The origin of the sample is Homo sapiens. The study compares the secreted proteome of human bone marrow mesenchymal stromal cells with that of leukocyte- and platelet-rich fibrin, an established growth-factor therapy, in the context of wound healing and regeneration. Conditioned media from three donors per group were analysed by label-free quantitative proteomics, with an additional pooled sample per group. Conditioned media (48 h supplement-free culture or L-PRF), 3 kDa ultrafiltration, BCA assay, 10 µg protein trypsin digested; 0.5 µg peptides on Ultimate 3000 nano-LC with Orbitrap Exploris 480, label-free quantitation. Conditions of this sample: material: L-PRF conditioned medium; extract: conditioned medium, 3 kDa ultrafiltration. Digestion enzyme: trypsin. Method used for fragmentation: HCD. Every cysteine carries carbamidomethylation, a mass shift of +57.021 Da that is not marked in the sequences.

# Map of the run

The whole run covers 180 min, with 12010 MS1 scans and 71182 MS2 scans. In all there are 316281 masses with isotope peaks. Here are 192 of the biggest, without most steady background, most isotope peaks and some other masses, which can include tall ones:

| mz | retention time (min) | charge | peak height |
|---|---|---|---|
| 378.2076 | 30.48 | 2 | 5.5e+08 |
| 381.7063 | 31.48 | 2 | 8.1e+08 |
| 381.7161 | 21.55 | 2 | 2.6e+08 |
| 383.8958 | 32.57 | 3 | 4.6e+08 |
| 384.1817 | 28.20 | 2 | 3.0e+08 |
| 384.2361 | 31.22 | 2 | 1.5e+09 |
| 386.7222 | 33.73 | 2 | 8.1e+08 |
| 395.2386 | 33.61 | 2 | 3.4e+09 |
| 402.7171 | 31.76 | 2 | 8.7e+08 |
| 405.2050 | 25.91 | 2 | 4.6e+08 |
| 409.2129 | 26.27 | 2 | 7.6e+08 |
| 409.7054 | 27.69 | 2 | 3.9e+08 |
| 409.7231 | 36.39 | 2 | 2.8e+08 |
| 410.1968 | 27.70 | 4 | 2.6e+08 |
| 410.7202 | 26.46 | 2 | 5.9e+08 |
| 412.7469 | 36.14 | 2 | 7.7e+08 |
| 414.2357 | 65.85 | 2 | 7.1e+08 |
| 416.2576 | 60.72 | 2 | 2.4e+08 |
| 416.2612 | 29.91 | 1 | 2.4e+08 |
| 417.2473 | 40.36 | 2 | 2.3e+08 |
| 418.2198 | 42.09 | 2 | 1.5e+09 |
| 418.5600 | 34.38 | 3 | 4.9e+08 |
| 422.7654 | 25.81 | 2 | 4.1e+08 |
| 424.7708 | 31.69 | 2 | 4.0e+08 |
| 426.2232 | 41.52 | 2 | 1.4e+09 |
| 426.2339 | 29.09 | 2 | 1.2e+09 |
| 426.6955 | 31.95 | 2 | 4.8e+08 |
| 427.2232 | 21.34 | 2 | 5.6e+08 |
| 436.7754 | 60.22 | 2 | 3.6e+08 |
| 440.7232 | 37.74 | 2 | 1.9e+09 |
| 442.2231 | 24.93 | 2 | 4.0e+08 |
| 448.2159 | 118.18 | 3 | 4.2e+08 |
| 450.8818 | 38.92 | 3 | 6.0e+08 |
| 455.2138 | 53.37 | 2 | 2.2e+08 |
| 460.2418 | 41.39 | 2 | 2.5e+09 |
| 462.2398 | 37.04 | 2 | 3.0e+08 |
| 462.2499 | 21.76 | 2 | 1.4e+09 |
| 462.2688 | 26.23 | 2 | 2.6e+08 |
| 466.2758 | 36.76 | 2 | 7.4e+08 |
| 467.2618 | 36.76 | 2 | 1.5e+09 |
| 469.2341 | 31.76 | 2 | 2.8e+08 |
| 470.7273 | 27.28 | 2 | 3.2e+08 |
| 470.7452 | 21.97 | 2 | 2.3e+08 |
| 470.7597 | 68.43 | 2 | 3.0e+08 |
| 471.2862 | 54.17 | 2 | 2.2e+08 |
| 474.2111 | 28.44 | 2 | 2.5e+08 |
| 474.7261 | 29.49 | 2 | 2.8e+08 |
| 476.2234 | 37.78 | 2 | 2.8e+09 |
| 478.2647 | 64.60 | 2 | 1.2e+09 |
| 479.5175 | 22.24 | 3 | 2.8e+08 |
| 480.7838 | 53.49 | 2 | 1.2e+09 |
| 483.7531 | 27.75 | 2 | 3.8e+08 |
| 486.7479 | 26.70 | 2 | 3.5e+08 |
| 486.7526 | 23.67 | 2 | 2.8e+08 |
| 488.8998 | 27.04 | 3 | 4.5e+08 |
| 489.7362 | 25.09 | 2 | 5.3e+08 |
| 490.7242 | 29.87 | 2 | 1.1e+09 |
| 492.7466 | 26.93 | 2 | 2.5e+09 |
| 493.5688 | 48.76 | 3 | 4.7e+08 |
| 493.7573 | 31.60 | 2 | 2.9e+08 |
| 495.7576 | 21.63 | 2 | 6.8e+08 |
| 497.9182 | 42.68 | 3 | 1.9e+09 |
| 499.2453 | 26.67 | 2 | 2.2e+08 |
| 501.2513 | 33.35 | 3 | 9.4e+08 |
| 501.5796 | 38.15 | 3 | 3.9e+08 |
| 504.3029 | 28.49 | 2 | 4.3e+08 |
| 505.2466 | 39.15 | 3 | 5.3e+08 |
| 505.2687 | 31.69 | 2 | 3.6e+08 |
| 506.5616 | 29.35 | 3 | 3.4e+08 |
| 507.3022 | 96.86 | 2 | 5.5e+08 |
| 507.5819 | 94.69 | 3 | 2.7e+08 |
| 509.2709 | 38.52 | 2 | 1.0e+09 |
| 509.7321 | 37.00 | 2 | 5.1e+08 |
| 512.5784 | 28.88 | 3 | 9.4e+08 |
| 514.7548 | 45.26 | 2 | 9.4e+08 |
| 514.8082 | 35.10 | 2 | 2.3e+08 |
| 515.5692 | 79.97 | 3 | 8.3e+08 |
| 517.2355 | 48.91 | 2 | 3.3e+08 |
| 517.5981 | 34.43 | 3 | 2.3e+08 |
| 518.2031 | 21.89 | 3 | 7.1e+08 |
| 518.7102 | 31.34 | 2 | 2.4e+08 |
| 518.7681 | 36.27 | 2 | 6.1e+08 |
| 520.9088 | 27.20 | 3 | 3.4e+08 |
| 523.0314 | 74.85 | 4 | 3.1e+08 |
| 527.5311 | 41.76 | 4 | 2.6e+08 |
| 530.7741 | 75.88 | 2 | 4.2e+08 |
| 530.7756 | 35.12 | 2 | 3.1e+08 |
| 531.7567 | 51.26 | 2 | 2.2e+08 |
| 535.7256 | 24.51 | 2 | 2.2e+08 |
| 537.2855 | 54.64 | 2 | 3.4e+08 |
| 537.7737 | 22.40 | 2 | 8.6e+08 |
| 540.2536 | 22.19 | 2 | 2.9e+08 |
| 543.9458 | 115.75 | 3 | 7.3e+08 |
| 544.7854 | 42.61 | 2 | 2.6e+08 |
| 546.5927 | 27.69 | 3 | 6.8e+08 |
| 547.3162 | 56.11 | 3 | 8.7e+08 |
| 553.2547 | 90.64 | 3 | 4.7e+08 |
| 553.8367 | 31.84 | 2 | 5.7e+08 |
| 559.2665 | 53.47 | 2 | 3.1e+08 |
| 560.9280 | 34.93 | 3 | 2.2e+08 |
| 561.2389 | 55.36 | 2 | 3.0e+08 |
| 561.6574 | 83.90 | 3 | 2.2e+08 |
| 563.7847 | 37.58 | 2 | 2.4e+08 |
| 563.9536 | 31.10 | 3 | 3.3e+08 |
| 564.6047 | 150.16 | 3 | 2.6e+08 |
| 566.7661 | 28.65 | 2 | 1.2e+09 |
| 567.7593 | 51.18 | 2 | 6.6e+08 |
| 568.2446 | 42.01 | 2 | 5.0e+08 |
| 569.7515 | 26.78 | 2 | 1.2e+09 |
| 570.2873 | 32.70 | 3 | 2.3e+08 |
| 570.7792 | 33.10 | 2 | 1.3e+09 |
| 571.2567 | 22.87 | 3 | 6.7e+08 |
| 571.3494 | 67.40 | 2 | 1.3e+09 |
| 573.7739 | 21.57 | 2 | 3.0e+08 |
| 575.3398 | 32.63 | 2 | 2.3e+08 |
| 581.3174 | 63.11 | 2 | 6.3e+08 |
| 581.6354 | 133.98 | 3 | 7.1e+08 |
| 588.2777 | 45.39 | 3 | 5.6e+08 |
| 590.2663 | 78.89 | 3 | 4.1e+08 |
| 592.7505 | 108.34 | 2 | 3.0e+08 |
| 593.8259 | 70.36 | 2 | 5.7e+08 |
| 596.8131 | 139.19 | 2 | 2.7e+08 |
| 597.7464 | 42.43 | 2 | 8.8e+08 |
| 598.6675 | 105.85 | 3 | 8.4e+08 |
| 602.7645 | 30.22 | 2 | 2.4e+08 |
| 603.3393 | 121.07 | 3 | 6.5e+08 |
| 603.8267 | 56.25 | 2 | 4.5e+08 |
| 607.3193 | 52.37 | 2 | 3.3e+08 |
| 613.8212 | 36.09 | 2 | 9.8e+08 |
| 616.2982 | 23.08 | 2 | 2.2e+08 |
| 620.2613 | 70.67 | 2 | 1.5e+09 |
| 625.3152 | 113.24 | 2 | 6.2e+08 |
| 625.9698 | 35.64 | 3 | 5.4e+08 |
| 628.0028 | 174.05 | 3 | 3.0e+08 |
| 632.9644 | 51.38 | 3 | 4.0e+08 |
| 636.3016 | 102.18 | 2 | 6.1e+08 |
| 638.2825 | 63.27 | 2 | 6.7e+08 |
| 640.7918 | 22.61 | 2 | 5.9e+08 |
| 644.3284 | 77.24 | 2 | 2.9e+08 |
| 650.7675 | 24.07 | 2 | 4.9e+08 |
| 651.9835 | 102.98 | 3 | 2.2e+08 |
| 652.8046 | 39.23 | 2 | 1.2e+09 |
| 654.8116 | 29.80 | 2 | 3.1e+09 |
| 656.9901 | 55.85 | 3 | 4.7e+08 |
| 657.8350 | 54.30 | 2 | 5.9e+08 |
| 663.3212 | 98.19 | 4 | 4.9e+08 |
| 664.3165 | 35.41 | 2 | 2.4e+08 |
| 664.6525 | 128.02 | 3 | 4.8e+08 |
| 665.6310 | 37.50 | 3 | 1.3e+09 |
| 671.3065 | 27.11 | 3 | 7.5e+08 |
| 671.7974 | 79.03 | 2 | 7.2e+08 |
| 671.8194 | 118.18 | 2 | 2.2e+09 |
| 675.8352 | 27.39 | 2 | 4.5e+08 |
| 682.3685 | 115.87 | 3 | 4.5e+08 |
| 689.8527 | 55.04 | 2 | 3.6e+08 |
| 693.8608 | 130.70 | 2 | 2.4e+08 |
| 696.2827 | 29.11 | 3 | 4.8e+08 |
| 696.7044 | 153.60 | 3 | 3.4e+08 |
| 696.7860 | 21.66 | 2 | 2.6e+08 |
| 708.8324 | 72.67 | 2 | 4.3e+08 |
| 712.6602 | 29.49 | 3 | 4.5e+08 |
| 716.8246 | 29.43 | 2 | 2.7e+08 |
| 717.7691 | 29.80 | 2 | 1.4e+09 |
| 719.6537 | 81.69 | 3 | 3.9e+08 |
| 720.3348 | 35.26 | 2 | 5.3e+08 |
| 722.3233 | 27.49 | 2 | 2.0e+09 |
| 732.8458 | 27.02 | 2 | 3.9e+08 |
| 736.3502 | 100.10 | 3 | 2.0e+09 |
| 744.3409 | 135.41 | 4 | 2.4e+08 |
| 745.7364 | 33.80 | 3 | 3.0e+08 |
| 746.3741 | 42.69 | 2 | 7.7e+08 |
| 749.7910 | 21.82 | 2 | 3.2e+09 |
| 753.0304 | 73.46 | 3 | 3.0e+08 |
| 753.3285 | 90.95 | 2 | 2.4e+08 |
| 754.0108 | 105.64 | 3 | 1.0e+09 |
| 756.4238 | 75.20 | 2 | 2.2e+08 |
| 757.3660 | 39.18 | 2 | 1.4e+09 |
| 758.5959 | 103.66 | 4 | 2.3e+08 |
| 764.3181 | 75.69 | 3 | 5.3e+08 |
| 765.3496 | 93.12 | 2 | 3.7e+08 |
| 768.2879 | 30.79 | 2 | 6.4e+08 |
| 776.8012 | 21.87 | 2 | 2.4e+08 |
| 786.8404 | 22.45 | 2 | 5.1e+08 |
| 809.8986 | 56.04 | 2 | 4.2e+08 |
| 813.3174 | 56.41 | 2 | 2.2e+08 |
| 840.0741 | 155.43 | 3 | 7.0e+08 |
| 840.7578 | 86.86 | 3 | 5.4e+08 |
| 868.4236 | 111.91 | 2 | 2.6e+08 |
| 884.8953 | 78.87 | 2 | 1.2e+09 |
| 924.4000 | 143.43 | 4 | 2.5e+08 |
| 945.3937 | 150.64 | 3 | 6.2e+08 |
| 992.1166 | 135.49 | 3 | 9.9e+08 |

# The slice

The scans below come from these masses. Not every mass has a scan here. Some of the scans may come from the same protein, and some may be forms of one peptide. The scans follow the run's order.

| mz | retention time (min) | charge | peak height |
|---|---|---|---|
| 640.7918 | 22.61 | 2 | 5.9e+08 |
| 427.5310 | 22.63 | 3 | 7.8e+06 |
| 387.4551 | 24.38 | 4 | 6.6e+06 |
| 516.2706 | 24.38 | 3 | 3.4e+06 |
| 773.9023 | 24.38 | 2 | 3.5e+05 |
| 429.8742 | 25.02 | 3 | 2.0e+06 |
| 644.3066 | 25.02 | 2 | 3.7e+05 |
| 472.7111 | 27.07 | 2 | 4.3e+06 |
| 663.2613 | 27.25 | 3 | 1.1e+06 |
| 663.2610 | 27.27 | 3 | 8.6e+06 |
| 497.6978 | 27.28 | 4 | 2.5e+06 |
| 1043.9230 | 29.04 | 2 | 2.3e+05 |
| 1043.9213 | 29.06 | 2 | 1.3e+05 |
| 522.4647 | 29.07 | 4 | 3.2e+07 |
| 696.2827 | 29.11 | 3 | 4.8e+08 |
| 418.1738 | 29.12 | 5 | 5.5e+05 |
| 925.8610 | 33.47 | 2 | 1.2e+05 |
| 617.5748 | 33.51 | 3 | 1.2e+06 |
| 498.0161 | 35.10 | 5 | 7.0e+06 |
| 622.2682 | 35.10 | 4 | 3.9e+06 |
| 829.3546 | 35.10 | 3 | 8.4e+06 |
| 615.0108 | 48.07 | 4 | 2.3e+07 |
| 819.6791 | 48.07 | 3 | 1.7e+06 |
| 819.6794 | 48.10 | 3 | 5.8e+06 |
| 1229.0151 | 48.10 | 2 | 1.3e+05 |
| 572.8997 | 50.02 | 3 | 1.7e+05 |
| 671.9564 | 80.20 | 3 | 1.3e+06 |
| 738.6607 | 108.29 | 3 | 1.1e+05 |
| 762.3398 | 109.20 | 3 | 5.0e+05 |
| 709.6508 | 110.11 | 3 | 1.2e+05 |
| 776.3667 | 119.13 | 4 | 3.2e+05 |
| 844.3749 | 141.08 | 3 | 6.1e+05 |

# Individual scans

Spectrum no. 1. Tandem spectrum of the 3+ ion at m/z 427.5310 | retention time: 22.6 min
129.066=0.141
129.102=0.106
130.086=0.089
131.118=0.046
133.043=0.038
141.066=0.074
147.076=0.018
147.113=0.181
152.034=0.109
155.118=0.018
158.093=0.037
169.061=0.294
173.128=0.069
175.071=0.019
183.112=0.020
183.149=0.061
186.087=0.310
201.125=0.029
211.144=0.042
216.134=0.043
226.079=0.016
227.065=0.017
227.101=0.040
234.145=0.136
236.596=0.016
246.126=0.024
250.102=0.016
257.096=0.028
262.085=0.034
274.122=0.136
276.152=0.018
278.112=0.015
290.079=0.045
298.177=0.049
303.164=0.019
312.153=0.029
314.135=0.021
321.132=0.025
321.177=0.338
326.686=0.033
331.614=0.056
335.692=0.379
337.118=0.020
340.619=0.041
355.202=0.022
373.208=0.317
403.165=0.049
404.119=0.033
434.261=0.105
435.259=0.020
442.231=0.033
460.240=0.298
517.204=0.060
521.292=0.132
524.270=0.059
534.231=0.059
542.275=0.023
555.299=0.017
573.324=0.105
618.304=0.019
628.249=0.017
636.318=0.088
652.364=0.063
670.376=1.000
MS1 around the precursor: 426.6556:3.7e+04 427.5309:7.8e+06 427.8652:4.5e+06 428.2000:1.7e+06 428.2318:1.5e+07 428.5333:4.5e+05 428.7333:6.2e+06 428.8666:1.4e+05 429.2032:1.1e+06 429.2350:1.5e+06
Top candidate: ICENQDSISSK - high, 99%
Protein: Albumin (ALB, P02768)
What each peak is:
321.177 y3
147.113 y1
234.145 y2
274.122 b2
521.292 y5
129.102 y1-H2O
434.261 y4
130.086 y1-NH3
636.318 y6
517.204 b4
403.165 b3
216.134 y2-H2O
133.043 imm C(cam)
246.126 a2
618.304 y6-H2O
303.164 y3-H2O

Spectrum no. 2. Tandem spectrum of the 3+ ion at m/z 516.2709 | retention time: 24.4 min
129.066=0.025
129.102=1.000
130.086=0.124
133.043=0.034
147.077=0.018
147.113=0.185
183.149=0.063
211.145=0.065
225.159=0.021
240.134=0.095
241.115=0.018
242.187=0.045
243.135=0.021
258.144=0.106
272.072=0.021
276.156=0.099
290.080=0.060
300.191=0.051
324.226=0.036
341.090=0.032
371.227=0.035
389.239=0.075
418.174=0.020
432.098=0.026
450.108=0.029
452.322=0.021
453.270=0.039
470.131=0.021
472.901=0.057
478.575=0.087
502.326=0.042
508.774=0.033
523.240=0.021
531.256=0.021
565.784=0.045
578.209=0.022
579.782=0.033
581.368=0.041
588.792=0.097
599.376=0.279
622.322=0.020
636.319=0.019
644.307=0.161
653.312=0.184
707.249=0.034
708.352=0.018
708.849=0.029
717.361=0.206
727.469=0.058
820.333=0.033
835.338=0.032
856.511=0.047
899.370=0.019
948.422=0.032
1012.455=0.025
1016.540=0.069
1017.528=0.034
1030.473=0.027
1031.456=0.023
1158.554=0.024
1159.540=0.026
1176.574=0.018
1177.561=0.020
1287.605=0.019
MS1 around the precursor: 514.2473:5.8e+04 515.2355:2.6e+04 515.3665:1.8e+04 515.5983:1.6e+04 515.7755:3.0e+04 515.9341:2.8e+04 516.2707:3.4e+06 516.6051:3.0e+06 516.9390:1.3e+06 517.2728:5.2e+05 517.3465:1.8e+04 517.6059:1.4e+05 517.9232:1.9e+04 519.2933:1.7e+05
Top candidate: LKECCEKPLLEK - high, 99%
Protein: Albumin (ALB, P02768)
What each peak is:
129.102 y1-H2O
599.376 y5
717.361 y11 2+
147.113 y1
653.312 y10 2+
644.307 y10-H2O 2+
130.086 y1-NH3
258.144 y2-H2O
276.156 y2
588.792 y9 2+
478.575 y11 3+
389.239 y3
1016.540 y8
211.145 int PL
183.149 int PL-CO
290.080 int EC
727.469 y6
300.191 y5 2+
856.511 y7
242.187 b2
502.326 y4
581.368 y5-H2O
453.270 int PLLE
324.226 int PLL
371.227 b3
133.043 imm C(cam)
820.333 b6
508.774 y8 2+
579.782 b9 2+
948.422 b7
708.849 y11-NH3 2+
450.108 int ECC
1159.540 y9-NH3
432.098 int ECC-H2O
1158.554 b9
578.209 int KECC
452.322 int KPLL
272.072 int EC-H2O
523.240 b8 2+
531.256 b4
243.135 int LE
225.159 b2-NH3
418.174 int KEC
636.319 b10 2+
1287.605 y10-H2O
1176.574 y9
708.352 y11-H2O 2+

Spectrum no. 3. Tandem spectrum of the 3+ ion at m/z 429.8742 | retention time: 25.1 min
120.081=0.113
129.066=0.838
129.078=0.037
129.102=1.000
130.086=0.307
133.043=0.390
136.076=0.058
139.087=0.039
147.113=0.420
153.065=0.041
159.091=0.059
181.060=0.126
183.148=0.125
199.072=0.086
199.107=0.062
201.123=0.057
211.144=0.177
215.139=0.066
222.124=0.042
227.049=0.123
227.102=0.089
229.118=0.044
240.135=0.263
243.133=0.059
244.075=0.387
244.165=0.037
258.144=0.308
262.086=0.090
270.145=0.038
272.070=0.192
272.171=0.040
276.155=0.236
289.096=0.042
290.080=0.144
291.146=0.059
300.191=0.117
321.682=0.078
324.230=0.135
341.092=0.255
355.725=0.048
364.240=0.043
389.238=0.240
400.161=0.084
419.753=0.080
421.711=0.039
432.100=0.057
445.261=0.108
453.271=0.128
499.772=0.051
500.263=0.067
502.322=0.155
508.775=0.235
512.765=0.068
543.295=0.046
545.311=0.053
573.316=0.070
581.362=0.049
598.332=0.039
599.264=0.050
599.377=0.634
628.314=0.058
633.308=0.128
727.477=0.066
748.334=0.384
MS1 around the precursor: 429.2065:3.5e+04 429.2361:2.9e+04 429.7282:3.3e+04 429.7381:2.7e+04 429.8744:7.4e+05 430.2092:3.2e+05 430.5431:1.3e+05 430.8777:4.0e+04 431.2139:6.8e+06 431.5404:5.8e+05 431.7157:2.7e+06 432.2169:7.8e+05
Compared with scan 2, this peptide measures about 259.19 Da lighter. The peaks in common include scan 2's y1, y2, y3, y4, y5, y5 2+ and y6.
Top candidate: ECCE(-h2o)KPLLEK - fairly high, 90%
Protein: Albumin (ALB, P02768)
What each peak is:
129.102 y1-H2O
599.377 y5
147.113 y1
133.043 imm C(cam)
258.144 y2-H2O
130.086 y1-NH3
389.238 y3
276.155 y2
272.070 b2-H2O
502.322 y4
290.080 b2
324.230 int PLL
453.271 int PLLE
300.191 y5 2+
262.086 a2
400.161 int CE(-h2o)K
419.753 y7 2+
727.477 y6
432.100 b3-H2O
499.772 y8 2+
581.362 y5-H2O
355.725 y6-NH3 2+
364.240 y6 2+

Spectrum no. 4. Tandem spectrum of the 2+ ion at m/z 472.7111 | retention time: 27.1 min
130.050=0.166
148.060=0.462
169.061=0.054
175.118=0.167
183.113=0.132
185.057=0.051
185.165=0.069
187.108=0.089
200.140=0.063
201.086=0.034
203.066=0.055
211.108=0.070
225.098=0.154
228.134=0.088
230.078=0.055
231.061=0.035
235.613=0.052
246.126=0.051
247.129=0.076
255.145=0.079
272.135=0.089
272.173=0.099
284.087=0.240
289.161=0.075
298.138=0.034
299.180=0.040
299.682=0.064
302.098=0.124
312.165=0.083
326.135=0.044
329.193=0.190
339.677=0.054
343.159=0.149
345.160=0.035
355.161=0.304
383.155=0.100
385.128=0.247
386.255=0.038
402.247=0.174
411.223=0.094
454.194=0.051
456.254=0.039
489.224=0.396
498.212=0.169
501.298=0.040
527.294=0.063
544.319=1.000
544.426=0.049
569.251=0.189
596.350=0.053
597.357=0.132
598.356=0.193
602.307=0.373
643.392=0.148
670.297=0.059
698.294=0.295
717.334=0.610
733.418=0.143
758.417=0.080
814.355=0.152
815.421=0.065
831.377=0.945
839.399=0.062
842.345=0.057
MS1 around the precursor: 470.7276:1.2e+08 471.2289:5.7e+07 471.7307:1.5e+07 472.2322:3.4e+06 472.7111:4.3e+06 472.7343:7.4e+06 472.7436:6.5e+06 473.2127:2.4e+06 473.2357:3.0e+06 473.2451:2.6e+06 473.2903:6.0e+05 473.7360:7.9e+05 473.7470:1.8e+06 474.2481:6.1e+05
Top candidate: SHCIAEVE - high, 99%
Protein: Albumin (ALB, P02768)
What each peak is:
148.060 y1
698.294 b6
385.128 b3
569.251 b5
498.212 b4
130.050 y1-H2O
225.098 b2
247.129 y2
670.297 a6

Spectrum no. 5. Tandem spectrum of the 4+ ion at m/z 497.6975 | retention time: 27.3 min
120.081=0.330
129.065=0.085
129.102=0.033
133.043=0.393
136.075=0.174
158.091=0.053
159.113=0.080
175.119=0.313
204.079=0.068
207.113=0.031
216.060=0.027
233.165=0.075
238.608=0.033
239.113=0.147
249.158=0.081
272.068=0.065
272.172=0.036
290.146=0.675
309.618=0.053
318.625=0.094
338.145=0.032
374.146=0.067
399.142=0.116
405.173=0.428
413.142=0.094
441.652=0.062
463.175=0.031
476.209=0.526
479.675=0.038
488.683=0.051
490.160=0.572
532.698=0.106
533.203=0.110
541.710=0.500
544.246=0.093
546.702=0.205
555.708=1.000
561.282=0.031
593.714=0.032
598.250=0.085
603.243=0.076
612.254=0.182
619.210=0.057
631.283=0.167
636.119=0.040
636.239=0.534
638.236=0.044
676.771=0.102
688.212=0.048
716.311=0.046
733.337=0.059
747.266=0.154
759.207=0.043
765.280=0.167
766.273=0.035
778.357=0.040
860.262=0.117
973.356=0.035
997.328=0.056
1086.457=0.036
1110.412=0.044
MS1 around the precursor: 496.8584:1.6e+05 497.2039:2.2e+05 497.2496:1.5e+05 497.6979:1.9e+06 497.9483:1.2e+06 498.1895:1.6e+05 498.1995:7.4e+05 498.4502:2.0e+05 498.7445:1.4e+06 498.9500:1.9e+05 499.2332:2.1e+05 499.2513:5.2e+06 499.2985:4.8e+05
Top candidate: HTECCHGDLLECADDR - high, 99%
Protein: Albumin (ALB, P02768)
What each peak is:
555.708 b9 2+
290.146 y2
490.160 b8-H2O 2+
636.239 y5
476.209 y4
405.173 y3
133.043 imm C(cam)
175.119 y1
546.702 b9-H2O 2+
612.254 b10 2+
765.280 y6
747.266 y6-H2O
239.113 b2
676.771 b11 2+
413.142 b6 2+
318.625 y5 2+
603.243 b10-H2O 2+
441.652 b7 2+
619.210 y5-NH3
997.328 b8
309.618 y5-H2O 2+
158.091 y1-NH3
688.212 b5
1110.412 b9
238.608 y4 2+

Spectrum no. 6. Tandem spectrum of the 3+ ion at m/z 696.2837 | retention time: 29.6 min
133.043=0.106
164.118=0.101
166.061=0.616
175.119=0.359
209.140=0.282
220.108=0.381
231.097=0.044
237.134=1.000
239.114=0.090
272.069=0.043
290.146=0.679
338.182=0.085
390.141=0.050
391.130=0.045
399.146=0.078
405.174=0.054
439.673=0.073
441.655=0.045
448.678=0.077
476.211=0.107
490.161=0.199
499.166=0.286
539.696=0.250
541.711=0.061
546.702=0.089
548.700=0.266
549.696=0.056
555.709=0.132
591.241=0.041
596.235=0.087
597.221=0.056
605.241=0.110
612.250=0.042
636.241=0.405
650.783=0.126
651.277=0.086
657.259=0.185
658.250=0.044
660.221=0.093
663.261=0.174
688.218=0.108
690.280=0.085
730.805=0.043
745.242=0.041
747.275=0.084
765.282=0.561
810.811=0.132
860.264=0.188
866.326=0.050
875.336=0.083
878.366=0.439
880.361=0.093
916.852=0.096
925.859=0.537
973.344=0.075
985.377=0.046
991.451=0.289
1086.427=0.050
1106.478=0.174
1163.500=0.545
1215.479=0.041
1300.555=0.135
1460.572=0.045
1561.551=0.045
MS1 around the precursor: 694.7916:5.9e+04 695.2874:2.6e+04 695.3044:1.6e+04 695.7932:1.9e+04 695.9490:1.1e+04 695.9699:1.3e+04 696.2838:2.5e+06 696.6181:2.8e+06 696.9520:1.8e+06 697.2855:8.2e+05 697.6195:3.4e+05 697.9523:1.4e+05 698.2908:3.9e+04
Compared with scan 5, this peptide measures about 99.07 Da heavier. The peaks in common include that scan's y1, y2, y3, y4, y5 and y6. Moved by the same mass, divided by the ion's charge: that scan's b2 to 338.182 (b3 here), b9 2+ to 605.241 (b10 2+ here).
Top candidate: VHTECCHGDLLECADDR - high, 99%
Protein: Albumin (ALB, P02768)
What each peak is:
237.134 b2
290.146 y2
765.282 y6
1163.500 y10
925.859 y15 2+
878.366 y7
636.241 y5
175.119 y1
991.451 y8
209.140 a2
548.700 b9 2+
539.696 b9-H2O 2+
663.261 y16 3+
1106.478 y9
1300.555 y11
810.811 y13 2+
650.783 y11 2+
605.241 b10 2+
476.211 y4
133.043 imm C(cam)
916.852 y15-H2O 2+
239.114 int HT
596.235 b10-H2O 2+
690.280 parent-H2O 3+
338.182 b3
747.275 y6-H2O
875.336 y14 2+
405.174 y3
866.326 y14-H2O 2+
985.377 y16-H2O 2+
391.130 int TEC
231.097 int TE
730.805 y12 2+

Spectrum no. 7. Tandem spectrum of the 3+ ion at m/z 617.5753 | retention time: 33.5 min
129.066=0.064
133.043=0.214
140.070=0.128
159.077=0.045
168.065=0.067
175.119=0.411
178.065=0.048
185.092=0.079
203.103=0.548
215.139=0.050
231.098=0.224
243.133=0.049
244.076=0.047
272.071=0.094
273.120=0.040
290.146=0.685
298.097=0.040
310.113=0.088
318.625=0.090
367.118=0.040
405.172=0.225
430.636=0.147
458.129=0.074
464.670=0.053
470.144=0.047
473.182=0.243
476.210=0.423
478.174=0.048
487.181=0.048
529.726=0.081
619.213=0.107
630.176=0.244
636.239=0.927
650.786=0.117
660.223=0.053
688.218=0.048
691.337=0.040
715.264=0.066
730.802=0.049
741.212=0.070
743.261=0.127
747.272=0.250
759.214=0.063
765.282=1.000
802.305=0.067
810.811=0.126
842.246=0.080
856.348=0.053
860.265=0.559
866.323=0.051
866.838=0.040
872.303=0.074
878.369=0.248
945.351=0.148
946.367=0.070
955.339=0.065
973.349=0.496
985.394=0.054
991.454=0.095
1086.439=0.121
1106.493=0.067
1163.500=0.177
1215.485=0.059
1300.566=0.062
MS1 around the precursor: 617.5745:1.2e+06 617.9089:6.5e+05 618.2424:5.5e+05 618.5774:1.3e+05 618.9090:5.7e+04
Relative to scan 5, this peptide measures about 137.06 Da lighter. Shared peaks include that scan's y1, y2, y3, y4, y5, y5 2+ and y6. Shifted by that mass, divided by the ion's charge: that scan's b8 to 860.265 (b7 here), b9 to 973.349 (b8 here), b9 2+ to 487.181 (b8 2+ here).
Top candidate: TECCHGDLLECADDR - high, 99%
Protein: Albumin (ALB, P02768)
What each peak is:
765.282 y6
636.239 y5
290.146 y2
860.265 b7
203.103 a2
973.349 b8
476.210 y4
175.119 y1
747.272 y6-H2O
878.369 y7
405.172 y3
231.098 b2
133.043 imm C(cam)
1163.500 y10
945.351 a8
430.636 b7 2+
810.811 y13 2+
1086.439 b9
650.786 y11 2+
619.213 y5-NH3
991.454 y8
318.625 y5 2+
310.113 y5-NH3 2+
842.246 b7-H2O
458.129 int CCH
1106.493 y9
802.305 y13-NH3 2+
955.339 b8-H2O
1300.566 y11
1215.485 b10
660.223 a5
866.323 y14-H2O 2+
215.139 int LE-CO
730.802 y12 2+
243.133 int LE
487.181 b8 2+
478.174 b8-H2O 2+
688.218 b5
470.144 int CHGD
298.097 int CH
273.120 y2-NH3

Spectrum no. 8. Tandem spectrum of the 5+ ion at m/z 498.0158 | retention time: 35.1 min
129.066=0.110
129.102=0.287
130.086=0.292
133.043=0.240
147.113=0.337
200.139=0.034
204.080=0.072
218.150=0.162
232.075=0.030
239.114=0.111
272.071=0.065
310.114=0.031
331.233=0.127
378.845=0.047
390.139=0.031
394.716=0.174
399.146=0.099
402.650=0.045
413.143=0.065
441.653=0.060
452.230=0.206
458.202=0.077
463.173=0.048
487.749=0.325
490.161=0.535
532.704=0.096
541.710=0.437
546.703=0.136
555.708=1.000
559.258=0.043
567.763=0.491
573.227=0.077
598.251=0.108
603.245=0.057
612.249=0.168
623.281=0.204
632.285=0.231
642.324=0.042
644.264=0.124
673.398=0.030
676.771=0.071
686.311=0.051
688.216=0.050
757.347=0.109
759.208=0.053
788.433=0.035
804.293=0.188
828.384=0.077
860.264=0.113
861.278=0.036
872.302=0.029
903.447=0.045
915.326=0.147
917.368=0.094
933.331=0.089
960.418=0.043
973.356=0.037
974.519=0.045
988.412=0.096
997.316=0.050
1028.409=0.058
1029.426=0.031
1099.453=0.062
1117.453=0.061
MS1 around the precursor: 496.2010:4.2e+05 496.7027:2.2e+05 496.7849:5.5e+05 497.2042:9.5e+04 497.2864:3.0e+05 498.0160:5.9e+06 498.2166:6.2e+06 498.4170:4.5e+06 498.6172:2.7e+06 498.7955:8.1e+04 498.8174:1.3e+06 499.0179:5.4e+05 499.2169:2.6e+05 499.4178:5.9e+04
Against scan 5, the neutral mass is about 498.28 Da heavier. Recurring here: that scan's b2, b5, b6 2+, b7 2+, b8, b9 2+, b10 2+ and b11 2+. Shifted by that mass, divided by the ion's charge: that scan's y1 to 673.398 (y6 here), y2 to 788.433 (y7 here), y3 to 903.447 (y8 here), y4 2+ to 487.749 (y9 2+ here), y5 2+ to 567.763 (y10 2+ here).
Top candidate: HTECCHGDLLECADDRADLAK - high, 99%
Protein: Albumin (ALB, P02768)
What each peak is:
555.708 b9 2+
490.161 b8-H2O 2+
567.763 y10 2+
147.113 y1
487.749 y9 2+
130.086 y1-NH3
129.102 y1-H2O
133.043 imm C(cam)
632.285 y11 2+
452.230 y8 2+
623.281 y11-H2O 2+
394.716 y7 2+
612.249 b10 2+
218.150 y2
546.703 b9-H2O 2+
331.233 y3
239.114 b2
458.202 int ADDR
204.080 int CA-CO
676.771 b11 2+
413.143 b6 2+
441.653 b7 2+
603.245 b10-H2O 2+
688.216 b5
997.316 b8
378.845 y10 3+
903.447 y8
788.433 y7
200.139 y2-H2O
310.114 int HGD
673.398 y6
232.075 int CA

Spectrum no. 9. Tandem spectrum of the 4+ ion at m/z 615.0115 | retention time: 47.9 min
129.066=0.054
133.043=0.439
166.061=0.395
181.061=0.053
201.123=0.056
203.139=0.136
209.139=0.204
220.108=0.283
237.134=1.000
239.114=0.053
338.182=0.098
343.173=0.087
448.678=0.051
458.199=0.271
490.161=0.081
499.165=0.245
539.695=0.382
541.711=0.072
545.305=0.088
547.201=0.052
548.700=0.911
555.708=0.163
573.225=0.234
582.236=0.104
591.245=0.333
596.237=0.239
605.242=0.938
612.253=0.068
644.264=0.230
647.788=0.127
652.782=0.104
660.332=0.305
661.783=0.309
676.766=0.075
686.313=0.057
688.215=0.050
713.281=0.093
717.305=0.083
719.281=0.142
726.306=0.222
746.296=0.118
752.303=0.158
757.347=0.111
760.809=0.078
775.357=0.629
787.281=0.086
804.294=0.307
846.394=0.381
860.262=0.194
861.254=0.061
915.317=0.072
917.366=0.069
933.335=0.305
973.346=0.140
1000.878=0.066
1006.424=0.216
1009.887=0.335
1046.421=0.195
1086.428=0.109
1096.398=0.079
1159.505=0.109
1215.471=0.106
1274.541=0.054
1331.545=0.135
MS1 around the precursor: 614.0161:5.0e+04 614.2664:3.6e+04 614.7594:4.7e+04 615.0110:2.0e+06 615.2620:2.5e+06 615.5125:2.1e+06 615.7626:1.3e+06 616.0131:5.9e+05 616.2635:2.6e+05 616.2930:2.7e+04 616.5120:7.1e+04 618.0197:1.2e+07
Compared with scan 6, the neutral mass is about 370.19 Da heavier. Recurring here: that scan's b2, b3, b9 2+ and b10 2+. Moved by the same mass: that scan's y1 to 545.305 (y5 here), y2 to 660.332 (y6 here), y3 to 775.357 (y7 here), y4 to 846.394 (y8 here), y5 to 1006.424 (y9 here).
Top candidate: VHTECCHGDLLECADDRADLA - high, 99%
Protein: Albumin (ALB, P02768)
What each peak is:
237.134 b2
605.242 b10 2+
548.700 b9 2+
775.357 y7
133.043 imm C(cam)
539.695 b9-H2O 2+
846.394 y8
661.783 b11 2+
660.332 y6
458.199 int ADDR
596.237 b10-H2O 2+
726.306 b12 2+
1006.424 y9
209.139 a2
752.303 b19 3+
203.139 y2
757.347 y7-H2O
652.782 b11-H2O 2+
338.182 b3
545.305 y5
343.173 int DRA
787.281 b6
717.305 b12-H2O 2+
1096.398 b9
239.114 int HT

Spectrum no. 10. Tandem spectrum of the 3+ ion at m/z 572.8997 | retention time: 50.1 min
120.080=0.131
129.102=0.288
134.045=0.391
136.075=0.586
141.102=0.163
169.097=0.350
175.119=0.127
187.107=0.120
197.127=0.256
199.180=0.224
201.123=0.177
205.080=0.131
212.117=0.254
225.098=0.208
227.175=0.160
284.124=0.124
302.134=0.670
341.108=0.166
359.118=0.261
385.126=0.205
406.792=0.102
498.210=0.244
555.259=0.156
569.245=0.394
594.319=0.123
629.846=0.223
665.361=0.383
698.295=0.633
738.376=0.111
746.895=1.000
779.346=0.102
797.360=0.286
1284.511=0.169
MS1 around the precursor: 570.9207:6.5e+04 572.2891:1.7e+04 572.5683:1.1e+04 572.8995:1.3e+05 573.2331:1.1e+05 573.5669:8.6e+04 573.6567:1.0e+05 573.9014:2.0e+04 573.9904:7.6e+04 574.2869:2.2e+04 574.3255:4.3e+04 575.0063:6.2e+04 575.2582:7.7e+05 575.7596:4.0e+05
Relative to scan 4, the neutral mass is about 772.27 Da heavier. Shared peaks include that scan's b2, b3, b4, b5 and b6.
Top candidate: SHCIAEVENDEMPAD - high, 99%
Protein: Albumin (ALB, P02768)
What each peak is:
302.134 y3
698.295 b6
569.245 b5
134.045 y1
797.360 b7
359.118 int END
498.210 b4
225.098 b2
385.126 b3
1284.511 b11
341.108 int END-H2O
205.080 y2
284.124 y3-H2O
779.346 b7-H2O

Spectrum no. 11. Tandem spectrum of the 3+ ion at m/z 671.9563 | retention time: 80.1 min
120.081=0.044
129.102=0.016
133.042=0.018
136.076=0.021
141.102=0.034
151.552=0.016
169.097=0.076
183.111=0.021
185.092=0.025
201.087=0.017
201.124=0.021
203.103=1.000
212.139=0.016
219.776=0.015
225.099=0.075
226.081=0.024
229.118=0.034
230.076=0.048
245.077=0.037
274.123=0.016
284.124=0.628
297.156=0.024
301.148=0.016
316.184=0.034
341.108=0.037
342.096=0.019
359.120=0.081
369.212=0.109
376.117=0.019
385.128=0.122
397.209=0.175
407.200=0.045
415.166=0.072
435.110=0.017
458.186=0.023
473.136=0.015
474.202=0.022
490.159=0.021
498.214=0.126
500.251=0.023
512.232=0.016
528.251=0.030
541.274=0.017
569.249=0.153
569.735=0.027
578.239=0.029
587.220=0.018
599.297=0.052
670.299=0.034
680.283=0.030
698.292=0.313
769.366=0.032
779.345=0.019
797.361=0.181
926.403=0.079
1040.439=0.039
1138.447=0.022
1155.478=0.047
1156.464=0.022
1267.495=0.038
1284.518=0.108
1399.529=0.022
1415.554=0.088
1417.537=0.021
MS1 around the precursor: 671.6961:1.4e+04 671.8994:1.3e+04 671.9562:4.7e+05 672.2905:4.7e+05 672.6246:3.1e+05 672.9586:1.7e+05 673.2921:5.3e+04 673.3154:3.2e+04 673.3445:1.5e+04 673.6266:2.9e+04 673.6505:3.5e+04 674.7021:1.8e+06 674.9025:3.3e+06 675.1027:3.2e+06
Compared with scan 10, the neutral mass is about 297.17 Da heavier. Shared peaks include scan 10's b2, b3, b4, b5, b6, b7 and b11. Shifted by that mass: scan 10's y3 to 599.297 (y6 here).
Top candidate: SHCIAEVENDEMPADLPS - high, 99%
Protein: Albumin (ALB, P02768)
What each peak is:
203.103 y2
284.124 int PAD
698.292 b6
797.361 b7
397.209 int PADL
569.249 b5
498.214 b4
385.128 b3
1284.518 b11
1415.554 b12
359.120 int END
926.403 b8
169.097 int PA
225.099 b2
415.166 int MPAD
599.297 y6
230.076 int ND
1155.478 b10
1040.439 b9
1267.495 b11-NH3
245.077 int DE
341.108 int END-H2O
229.118 int EV
141.102 int PA-CO
316.184 y3
670.299 a6
769.366 a7
680.283 b6-H2O
578.239 b10 2+
569.735 b10-NH3 2+
185.092 y2-H2O
458.186 int VEND
474.202 int CIAE
1138.447 b10-NH3
201.124 int EV-CO
490.159 int NDEM
779.345 b7-H2O
376.117 int DEM
133.042 imm C(cam)
201.087 int AE
274.123 int CI

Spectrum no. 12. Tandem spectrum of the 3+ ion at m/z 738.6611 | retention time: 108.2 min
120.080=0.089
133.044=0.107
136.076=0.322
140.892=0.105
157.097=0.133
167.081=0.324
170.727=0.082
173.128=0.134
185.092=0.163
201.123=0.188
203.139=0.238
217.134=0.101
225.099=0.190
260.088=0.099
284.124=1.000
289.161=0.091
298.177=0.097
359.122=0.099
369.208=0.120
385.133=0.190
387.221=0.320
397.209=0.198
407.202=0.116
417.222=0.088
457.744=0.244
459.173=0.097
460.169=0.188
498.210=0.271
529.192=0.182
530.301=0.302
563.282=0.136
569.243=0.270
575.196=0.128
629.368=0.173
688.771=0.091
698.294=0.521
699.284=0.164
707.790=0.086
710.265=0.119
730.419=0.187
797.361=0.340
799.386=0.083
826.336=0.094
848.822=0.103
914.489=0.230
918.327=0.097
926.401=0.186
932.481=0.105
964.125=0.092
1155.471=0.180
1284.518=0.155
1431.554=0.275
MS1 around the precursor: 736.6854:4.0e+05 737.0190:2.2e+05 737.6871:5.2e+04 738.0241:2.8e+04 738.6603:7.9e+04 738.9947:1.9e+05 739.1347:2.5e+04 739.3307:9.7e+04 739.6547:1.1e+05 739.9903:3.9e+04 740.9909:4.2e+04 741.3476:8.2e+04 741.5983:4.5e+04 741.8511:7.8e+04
Relative to scan 11, the neutral mass is about 200.11 Da heavier. Recurring here: that scan's b3, b4, b5, b6, b7, b8, b10 and b11.
Top candidate: SHCIAEVENDEM(ox)PADLPSLA - high, 98%
Protein: Albumin (ALB, P02768)
What each peak is:
284.124 int PAD
698.294 b6
797.361 b7
387.221 y4
1431.554 b12
498.210 b4
569.243 b5
203.139 y2
397.209 int PADL
225.099 b2
385.133 b3
926.401 b8
1155.471 b10
1284.518 b11
369.208 y4-H2O
133.044 imm C(cam)
848.822 b15-H2O 2+
359.122 int END
298.177 int LPS

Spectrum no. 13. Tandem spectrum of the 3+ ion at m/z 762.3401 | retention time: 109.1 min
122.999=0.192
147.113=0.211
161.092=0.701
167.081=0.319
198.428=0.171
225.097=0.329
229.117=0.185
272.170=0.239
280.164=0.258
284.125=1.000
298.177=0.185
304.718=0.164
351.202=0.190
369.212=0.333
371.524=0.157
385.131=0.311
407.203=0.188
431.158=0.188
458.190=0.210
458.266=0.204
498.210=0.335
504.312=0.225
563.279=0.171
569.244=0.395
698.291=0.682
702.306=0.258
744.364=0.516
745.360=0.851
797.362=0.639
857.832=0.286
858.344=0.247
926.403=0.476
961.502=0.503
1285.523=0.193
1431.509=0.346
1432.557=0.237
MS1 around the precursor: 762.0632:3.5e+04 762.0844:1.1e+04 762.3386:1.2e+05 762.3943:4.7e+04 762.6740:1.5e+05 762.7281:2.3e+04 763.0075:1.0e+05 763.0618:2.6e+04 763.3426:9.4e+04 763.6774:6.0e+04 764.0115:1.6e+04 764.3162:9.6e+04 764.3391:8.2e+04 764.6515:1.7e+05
Against scan 12, this peptide measures about 71.04 Da heavier. Recurring here: scan 12's b2, b3, b4, b5, b6, b7 and b8. Moved by the same mass: scan 12's y4 to 458.266 (y5 here).
Top candidate: SHCIAEVENDEM(ox)PADLPSLAA - fairly high, 95%
Protein: Albumin (ALB, P02768)
What each peak is:
284.125 int PAD
161.092 y2
698.291 b6
797.362 b7
926.403 b8
569.244 b5
498.210 b4
369.212 int PSLA
225.097 b2
385.131 b3
857.832 b15 2+
280.164 int LPS-H2O
458.190 int VEND
458.266 y5
431.158 int M(ox)PAD
298.177 int LPS

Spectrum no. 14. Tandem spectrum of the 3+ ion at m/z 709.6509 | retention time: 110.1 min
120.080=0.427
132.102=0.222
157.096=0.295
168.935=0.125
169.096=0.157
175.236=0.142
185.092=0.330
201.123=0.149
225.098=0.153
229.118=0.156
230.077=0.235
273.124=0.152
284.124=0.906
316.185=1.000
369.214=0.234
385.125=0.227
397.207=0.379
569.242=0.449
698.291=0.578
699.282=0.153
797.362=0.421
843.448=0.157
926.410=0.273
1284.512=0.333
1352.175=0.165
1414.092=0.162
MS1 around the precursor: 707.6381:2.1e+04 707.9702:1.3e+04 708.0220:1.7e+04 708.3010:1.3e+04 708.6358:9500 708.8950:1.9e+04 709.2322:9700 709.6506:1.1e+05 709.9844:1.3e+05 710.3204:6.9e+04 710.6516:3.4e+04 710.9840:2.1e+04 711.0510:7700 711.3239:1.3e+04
Against scan 11, this peptide measures about 113.08 Da heavier. Recurring here: scan 11's b2, b3, b6, b7, b8 and b11. Shifted by that mass: scan 11's y2 to 316.185 (y3 here).
Top candidate: SHCIAEVENDEMPADLPSL - high, 99%
Protein: Albumin (ALB, P02768)
What each peak is:
316.185 y3
284.124 int PAD
698.291 b6
797.362 b7
397.207 int PADL
1284.512 b11
185.092 int PS
157.096 int PS-CO
926.410 b8
230.077 int ND
385.125 b3
132.102 y1
169.096 int PA
229.118 int EV
699.282 b12-H2O 2+
225.098 b2
201.123 y2-H2O

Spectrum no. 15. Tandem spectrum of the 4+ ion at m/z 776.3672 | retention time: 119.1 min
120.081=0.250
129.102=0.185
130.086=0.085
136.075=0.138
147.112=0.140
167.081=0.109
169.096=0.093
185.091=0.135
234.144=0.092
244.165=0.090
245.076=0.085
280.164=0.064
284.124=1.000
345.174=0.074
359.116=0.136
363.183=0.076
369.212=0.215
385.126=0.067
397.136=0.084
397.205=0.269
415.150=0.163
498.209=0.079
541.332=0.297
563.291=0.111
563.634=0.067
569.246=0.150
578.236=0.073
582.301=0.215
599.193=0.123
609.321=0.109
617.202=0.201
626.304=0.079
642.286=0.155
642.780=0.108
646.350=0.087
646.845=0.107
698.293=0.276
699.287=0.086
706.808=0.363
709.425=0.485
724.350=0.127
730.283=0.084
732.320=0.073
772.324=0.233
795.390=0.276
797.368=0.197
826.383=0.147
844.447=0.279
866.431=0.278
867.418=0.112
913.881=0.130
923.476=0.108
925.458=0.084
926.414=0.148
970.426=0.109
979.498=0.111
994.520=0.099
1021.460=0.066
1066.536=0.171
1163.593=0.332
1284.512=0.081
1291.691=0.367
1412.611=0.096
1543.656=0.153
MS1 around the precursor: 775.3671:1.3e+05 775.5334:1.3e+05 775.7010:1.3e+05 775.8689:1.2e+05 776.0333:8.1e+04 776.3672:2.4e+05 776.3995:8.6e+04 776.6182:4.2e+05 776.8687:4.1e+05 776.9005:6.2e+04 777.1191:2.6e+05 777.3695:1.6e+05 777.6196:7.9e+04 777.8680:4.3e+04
Top candidate: KSHCIAEVENDEMPADLPSLAADFVESK - high, 99%
Protein: Albumin (ALB, P02768)
What each peak is:
284.124 int PAD
706.808 b12 2+
1163.593 y11
866.431 y8
698.293 b12-NH3 2+
795.390 y7
397.205 int PADL
120.081 imm F
772.324 b13 2+
369.212 int PSLA
582.301 y11 2+
129.102 y1-H2O
1066.536 y10
642.286 b11 2+
1543.656 b13
826.383 b7
147.112 y1
359.116 int END
913.881 b16 2+
724.350 y6
979.498 y9
609.321 y5
970.426 b17 2+
1412.611 b12
234.144 y2
130.086 y1-NH3
925.458 b8
626.304 b5
498.209 int SHCI
363.183 y3
345.174 y3-H2O
385.126 int SHC

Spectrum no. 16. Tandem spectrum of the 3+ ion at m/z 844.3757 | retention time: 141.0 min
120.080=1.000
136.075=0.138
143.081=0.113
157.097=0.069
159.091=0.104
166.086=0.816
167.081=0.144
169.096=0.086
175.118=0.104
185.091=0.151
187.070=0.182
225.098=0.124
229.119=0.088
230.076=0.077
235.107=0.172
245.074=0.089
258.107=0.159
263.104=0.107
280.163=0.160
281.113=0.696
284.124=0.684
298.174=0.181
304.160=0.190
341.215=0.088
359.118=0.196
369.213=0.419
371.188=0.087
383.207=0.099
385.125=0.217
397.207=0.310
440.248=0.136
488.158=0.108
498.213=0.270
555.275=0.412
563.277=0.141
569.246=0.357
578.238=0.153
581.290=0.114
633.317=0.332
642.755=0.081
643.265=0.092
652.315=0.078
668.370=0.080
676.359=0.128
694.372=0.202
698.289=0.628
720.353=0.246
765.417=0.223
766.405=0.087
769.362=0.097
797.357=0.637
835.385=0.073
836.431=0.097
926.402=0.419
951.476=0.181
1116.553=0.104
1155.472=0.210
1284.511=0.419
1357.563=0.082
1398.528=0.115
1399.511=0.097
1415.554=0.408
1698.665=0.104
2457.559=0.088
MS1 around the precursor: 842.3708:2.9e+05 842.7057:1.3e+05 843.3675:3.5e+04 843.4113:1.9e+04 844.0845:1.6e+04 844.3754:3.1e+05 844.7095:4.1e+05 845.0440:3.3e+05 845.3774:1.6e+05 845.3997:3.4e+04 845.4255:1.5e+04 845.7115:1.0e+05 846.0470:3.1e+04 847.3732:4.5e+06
Compared with scan 14, this peptide measures about 404.17 Da heavier. Shared peaks include that scan's b2, b3, b6, b7, b8 and b11. Moved by the same mass: that scan's y3 to 720.353 (y7 here).
Top candidate: SHCIAEVENDEMPADLPSLAADF - high, 99%
Protein: Albumin (ALB, P02768)
What each peak is:
120.080 imm F
166.086 y1
281.113 y2
284.124 int PAD
797.357 b7
698.289 b6
369.213 int PSLA
1284.511 b11
926.402 b8
555.275 int PSLAAD
1415.554 b12
569.246 b5
397.207 int PADL
498.213 b4
720.353 y7
385.125 b3
1155.472 b10
359.118 int END
187.070 int AD
298.174 int LPS
280.163 int LPS-H2O
258.107 int AAD
578.238 b10 2+
185.091 int PS
167.081 int PS-H2O
440.248 int PSLAA
225.098 b2
1398.528 b12-NH3
581.290 int PADLPS
143.081 int AA
488.158 int ENDE
263.104 y2-H2O
1698.665 b15
1116.553 y11
769.362 a7
245.074 int DE
229.119 int EV
371.188 int LAAD
169.096 int PA
642.755 b11 2+
230.076 int ND
157.097 int PS-CO

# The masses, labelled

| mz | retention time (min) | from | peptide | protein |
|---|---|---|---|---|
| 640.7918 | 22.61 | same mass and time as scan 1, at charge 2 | ICENQDSISSK | ALB |
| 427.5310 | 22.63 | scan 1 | ICENQDSISSK | ALB |
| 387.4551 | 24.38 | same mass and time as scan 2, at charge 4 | LKECCEKPLLEK | ALB |
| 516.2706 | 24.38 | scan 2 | LKECCEKPLLEK | ALB |
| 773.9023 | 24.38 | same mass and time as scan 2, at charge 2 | LKECCEKPLLEK | ALB |
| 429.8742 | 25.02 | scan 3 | ECCE(-h2o)KPLLEK | ALB |
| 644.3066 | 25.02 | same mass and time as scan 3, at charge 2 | ECCE(-h2o)KPLLEK | ALB |
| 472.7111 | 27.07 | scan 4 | SHCIAEVE | ALB |
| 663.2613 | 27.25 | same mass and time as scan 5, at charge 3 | HTECCHGDLLECADDR | ALB |
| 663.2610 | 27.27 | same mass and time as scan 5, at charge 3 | HTECCHGDLLECADDR | ALB |
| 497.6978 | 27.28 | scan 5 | HTECCHGDLLECADDR | ALB |
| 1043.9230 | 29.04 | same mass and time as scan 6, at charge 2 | VHTECCHGDLLECADDR | ALB |
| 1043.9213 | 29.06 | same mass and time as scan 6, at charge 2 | VHTECCHGDLLECADDR | ALB |
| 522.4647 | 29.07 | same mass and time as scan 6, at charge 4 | VHTECCHGDLLECADDR | ALB |
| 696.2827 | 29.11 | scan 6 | VHTECCHGDLLECADDR | ALB |
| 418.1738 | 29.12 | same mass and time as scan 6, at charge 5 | VHTECCHGDLLECADDR | ALB |
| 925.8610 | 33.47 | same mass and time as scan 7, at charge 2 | TECCHGDLLECADDR | ALB |
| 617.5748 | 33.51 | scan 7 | TECCHGDLLECADDR | ALB |
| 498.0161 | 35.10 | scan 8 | HTECCHGDLLECADDRADLAK | ALB |
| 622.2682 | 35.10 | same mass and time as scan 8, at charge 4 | HTECCHGDLLECADDRADLAK | ALB |
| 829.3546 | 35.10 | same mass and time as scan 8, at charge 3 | HTECCHGDLLECADDRADLAK | ALB |
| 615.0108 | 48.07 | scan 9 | VHTECCHGDLLECADDRADLA | ALB |
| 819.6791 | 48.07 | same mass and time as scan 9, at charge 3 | VHTECCHGDLLECADDRADLA | ALB |
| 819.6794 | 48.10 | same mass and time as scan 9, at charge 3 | VHTECCHGDLLECADDRADLA | ALB |
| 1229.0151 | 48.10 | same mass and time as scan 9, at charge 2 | VHTECCHGDLLECADDRADLA | ALB |
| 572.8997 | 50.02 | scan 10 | SHCIAEVENDEMPAD | ALB |
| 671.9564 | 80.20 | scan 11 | SHCIAEVENDEMPADLPS | ALB |
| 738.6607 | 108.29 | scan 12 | SHCIAEVENDEM(ox)PADLPSLA | ALB |
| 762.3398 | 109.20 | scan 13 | SHCIAEVENDEM(ox)PADLPSLAA | ALB |
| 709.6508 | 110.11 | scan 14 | SHCIAEVENDEMPADLPSL | ALB |
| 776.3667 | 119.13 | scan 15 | KSHCIAEVENDEMPADLPSLAADFVESK | ALB |
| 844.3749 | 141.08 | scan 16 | SHCIAEVENDEMPADLPSLAADF | ALB |

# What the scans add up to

- Scans 1, 2, 3, 4, 5, 6, 7, 8, 9, 10, 11, 12, 13, 14, 15 and 16: 16 peptides of Albumin (ALB, P02768). These scans cover residues 265-286 and 288-337 of its 609 residues.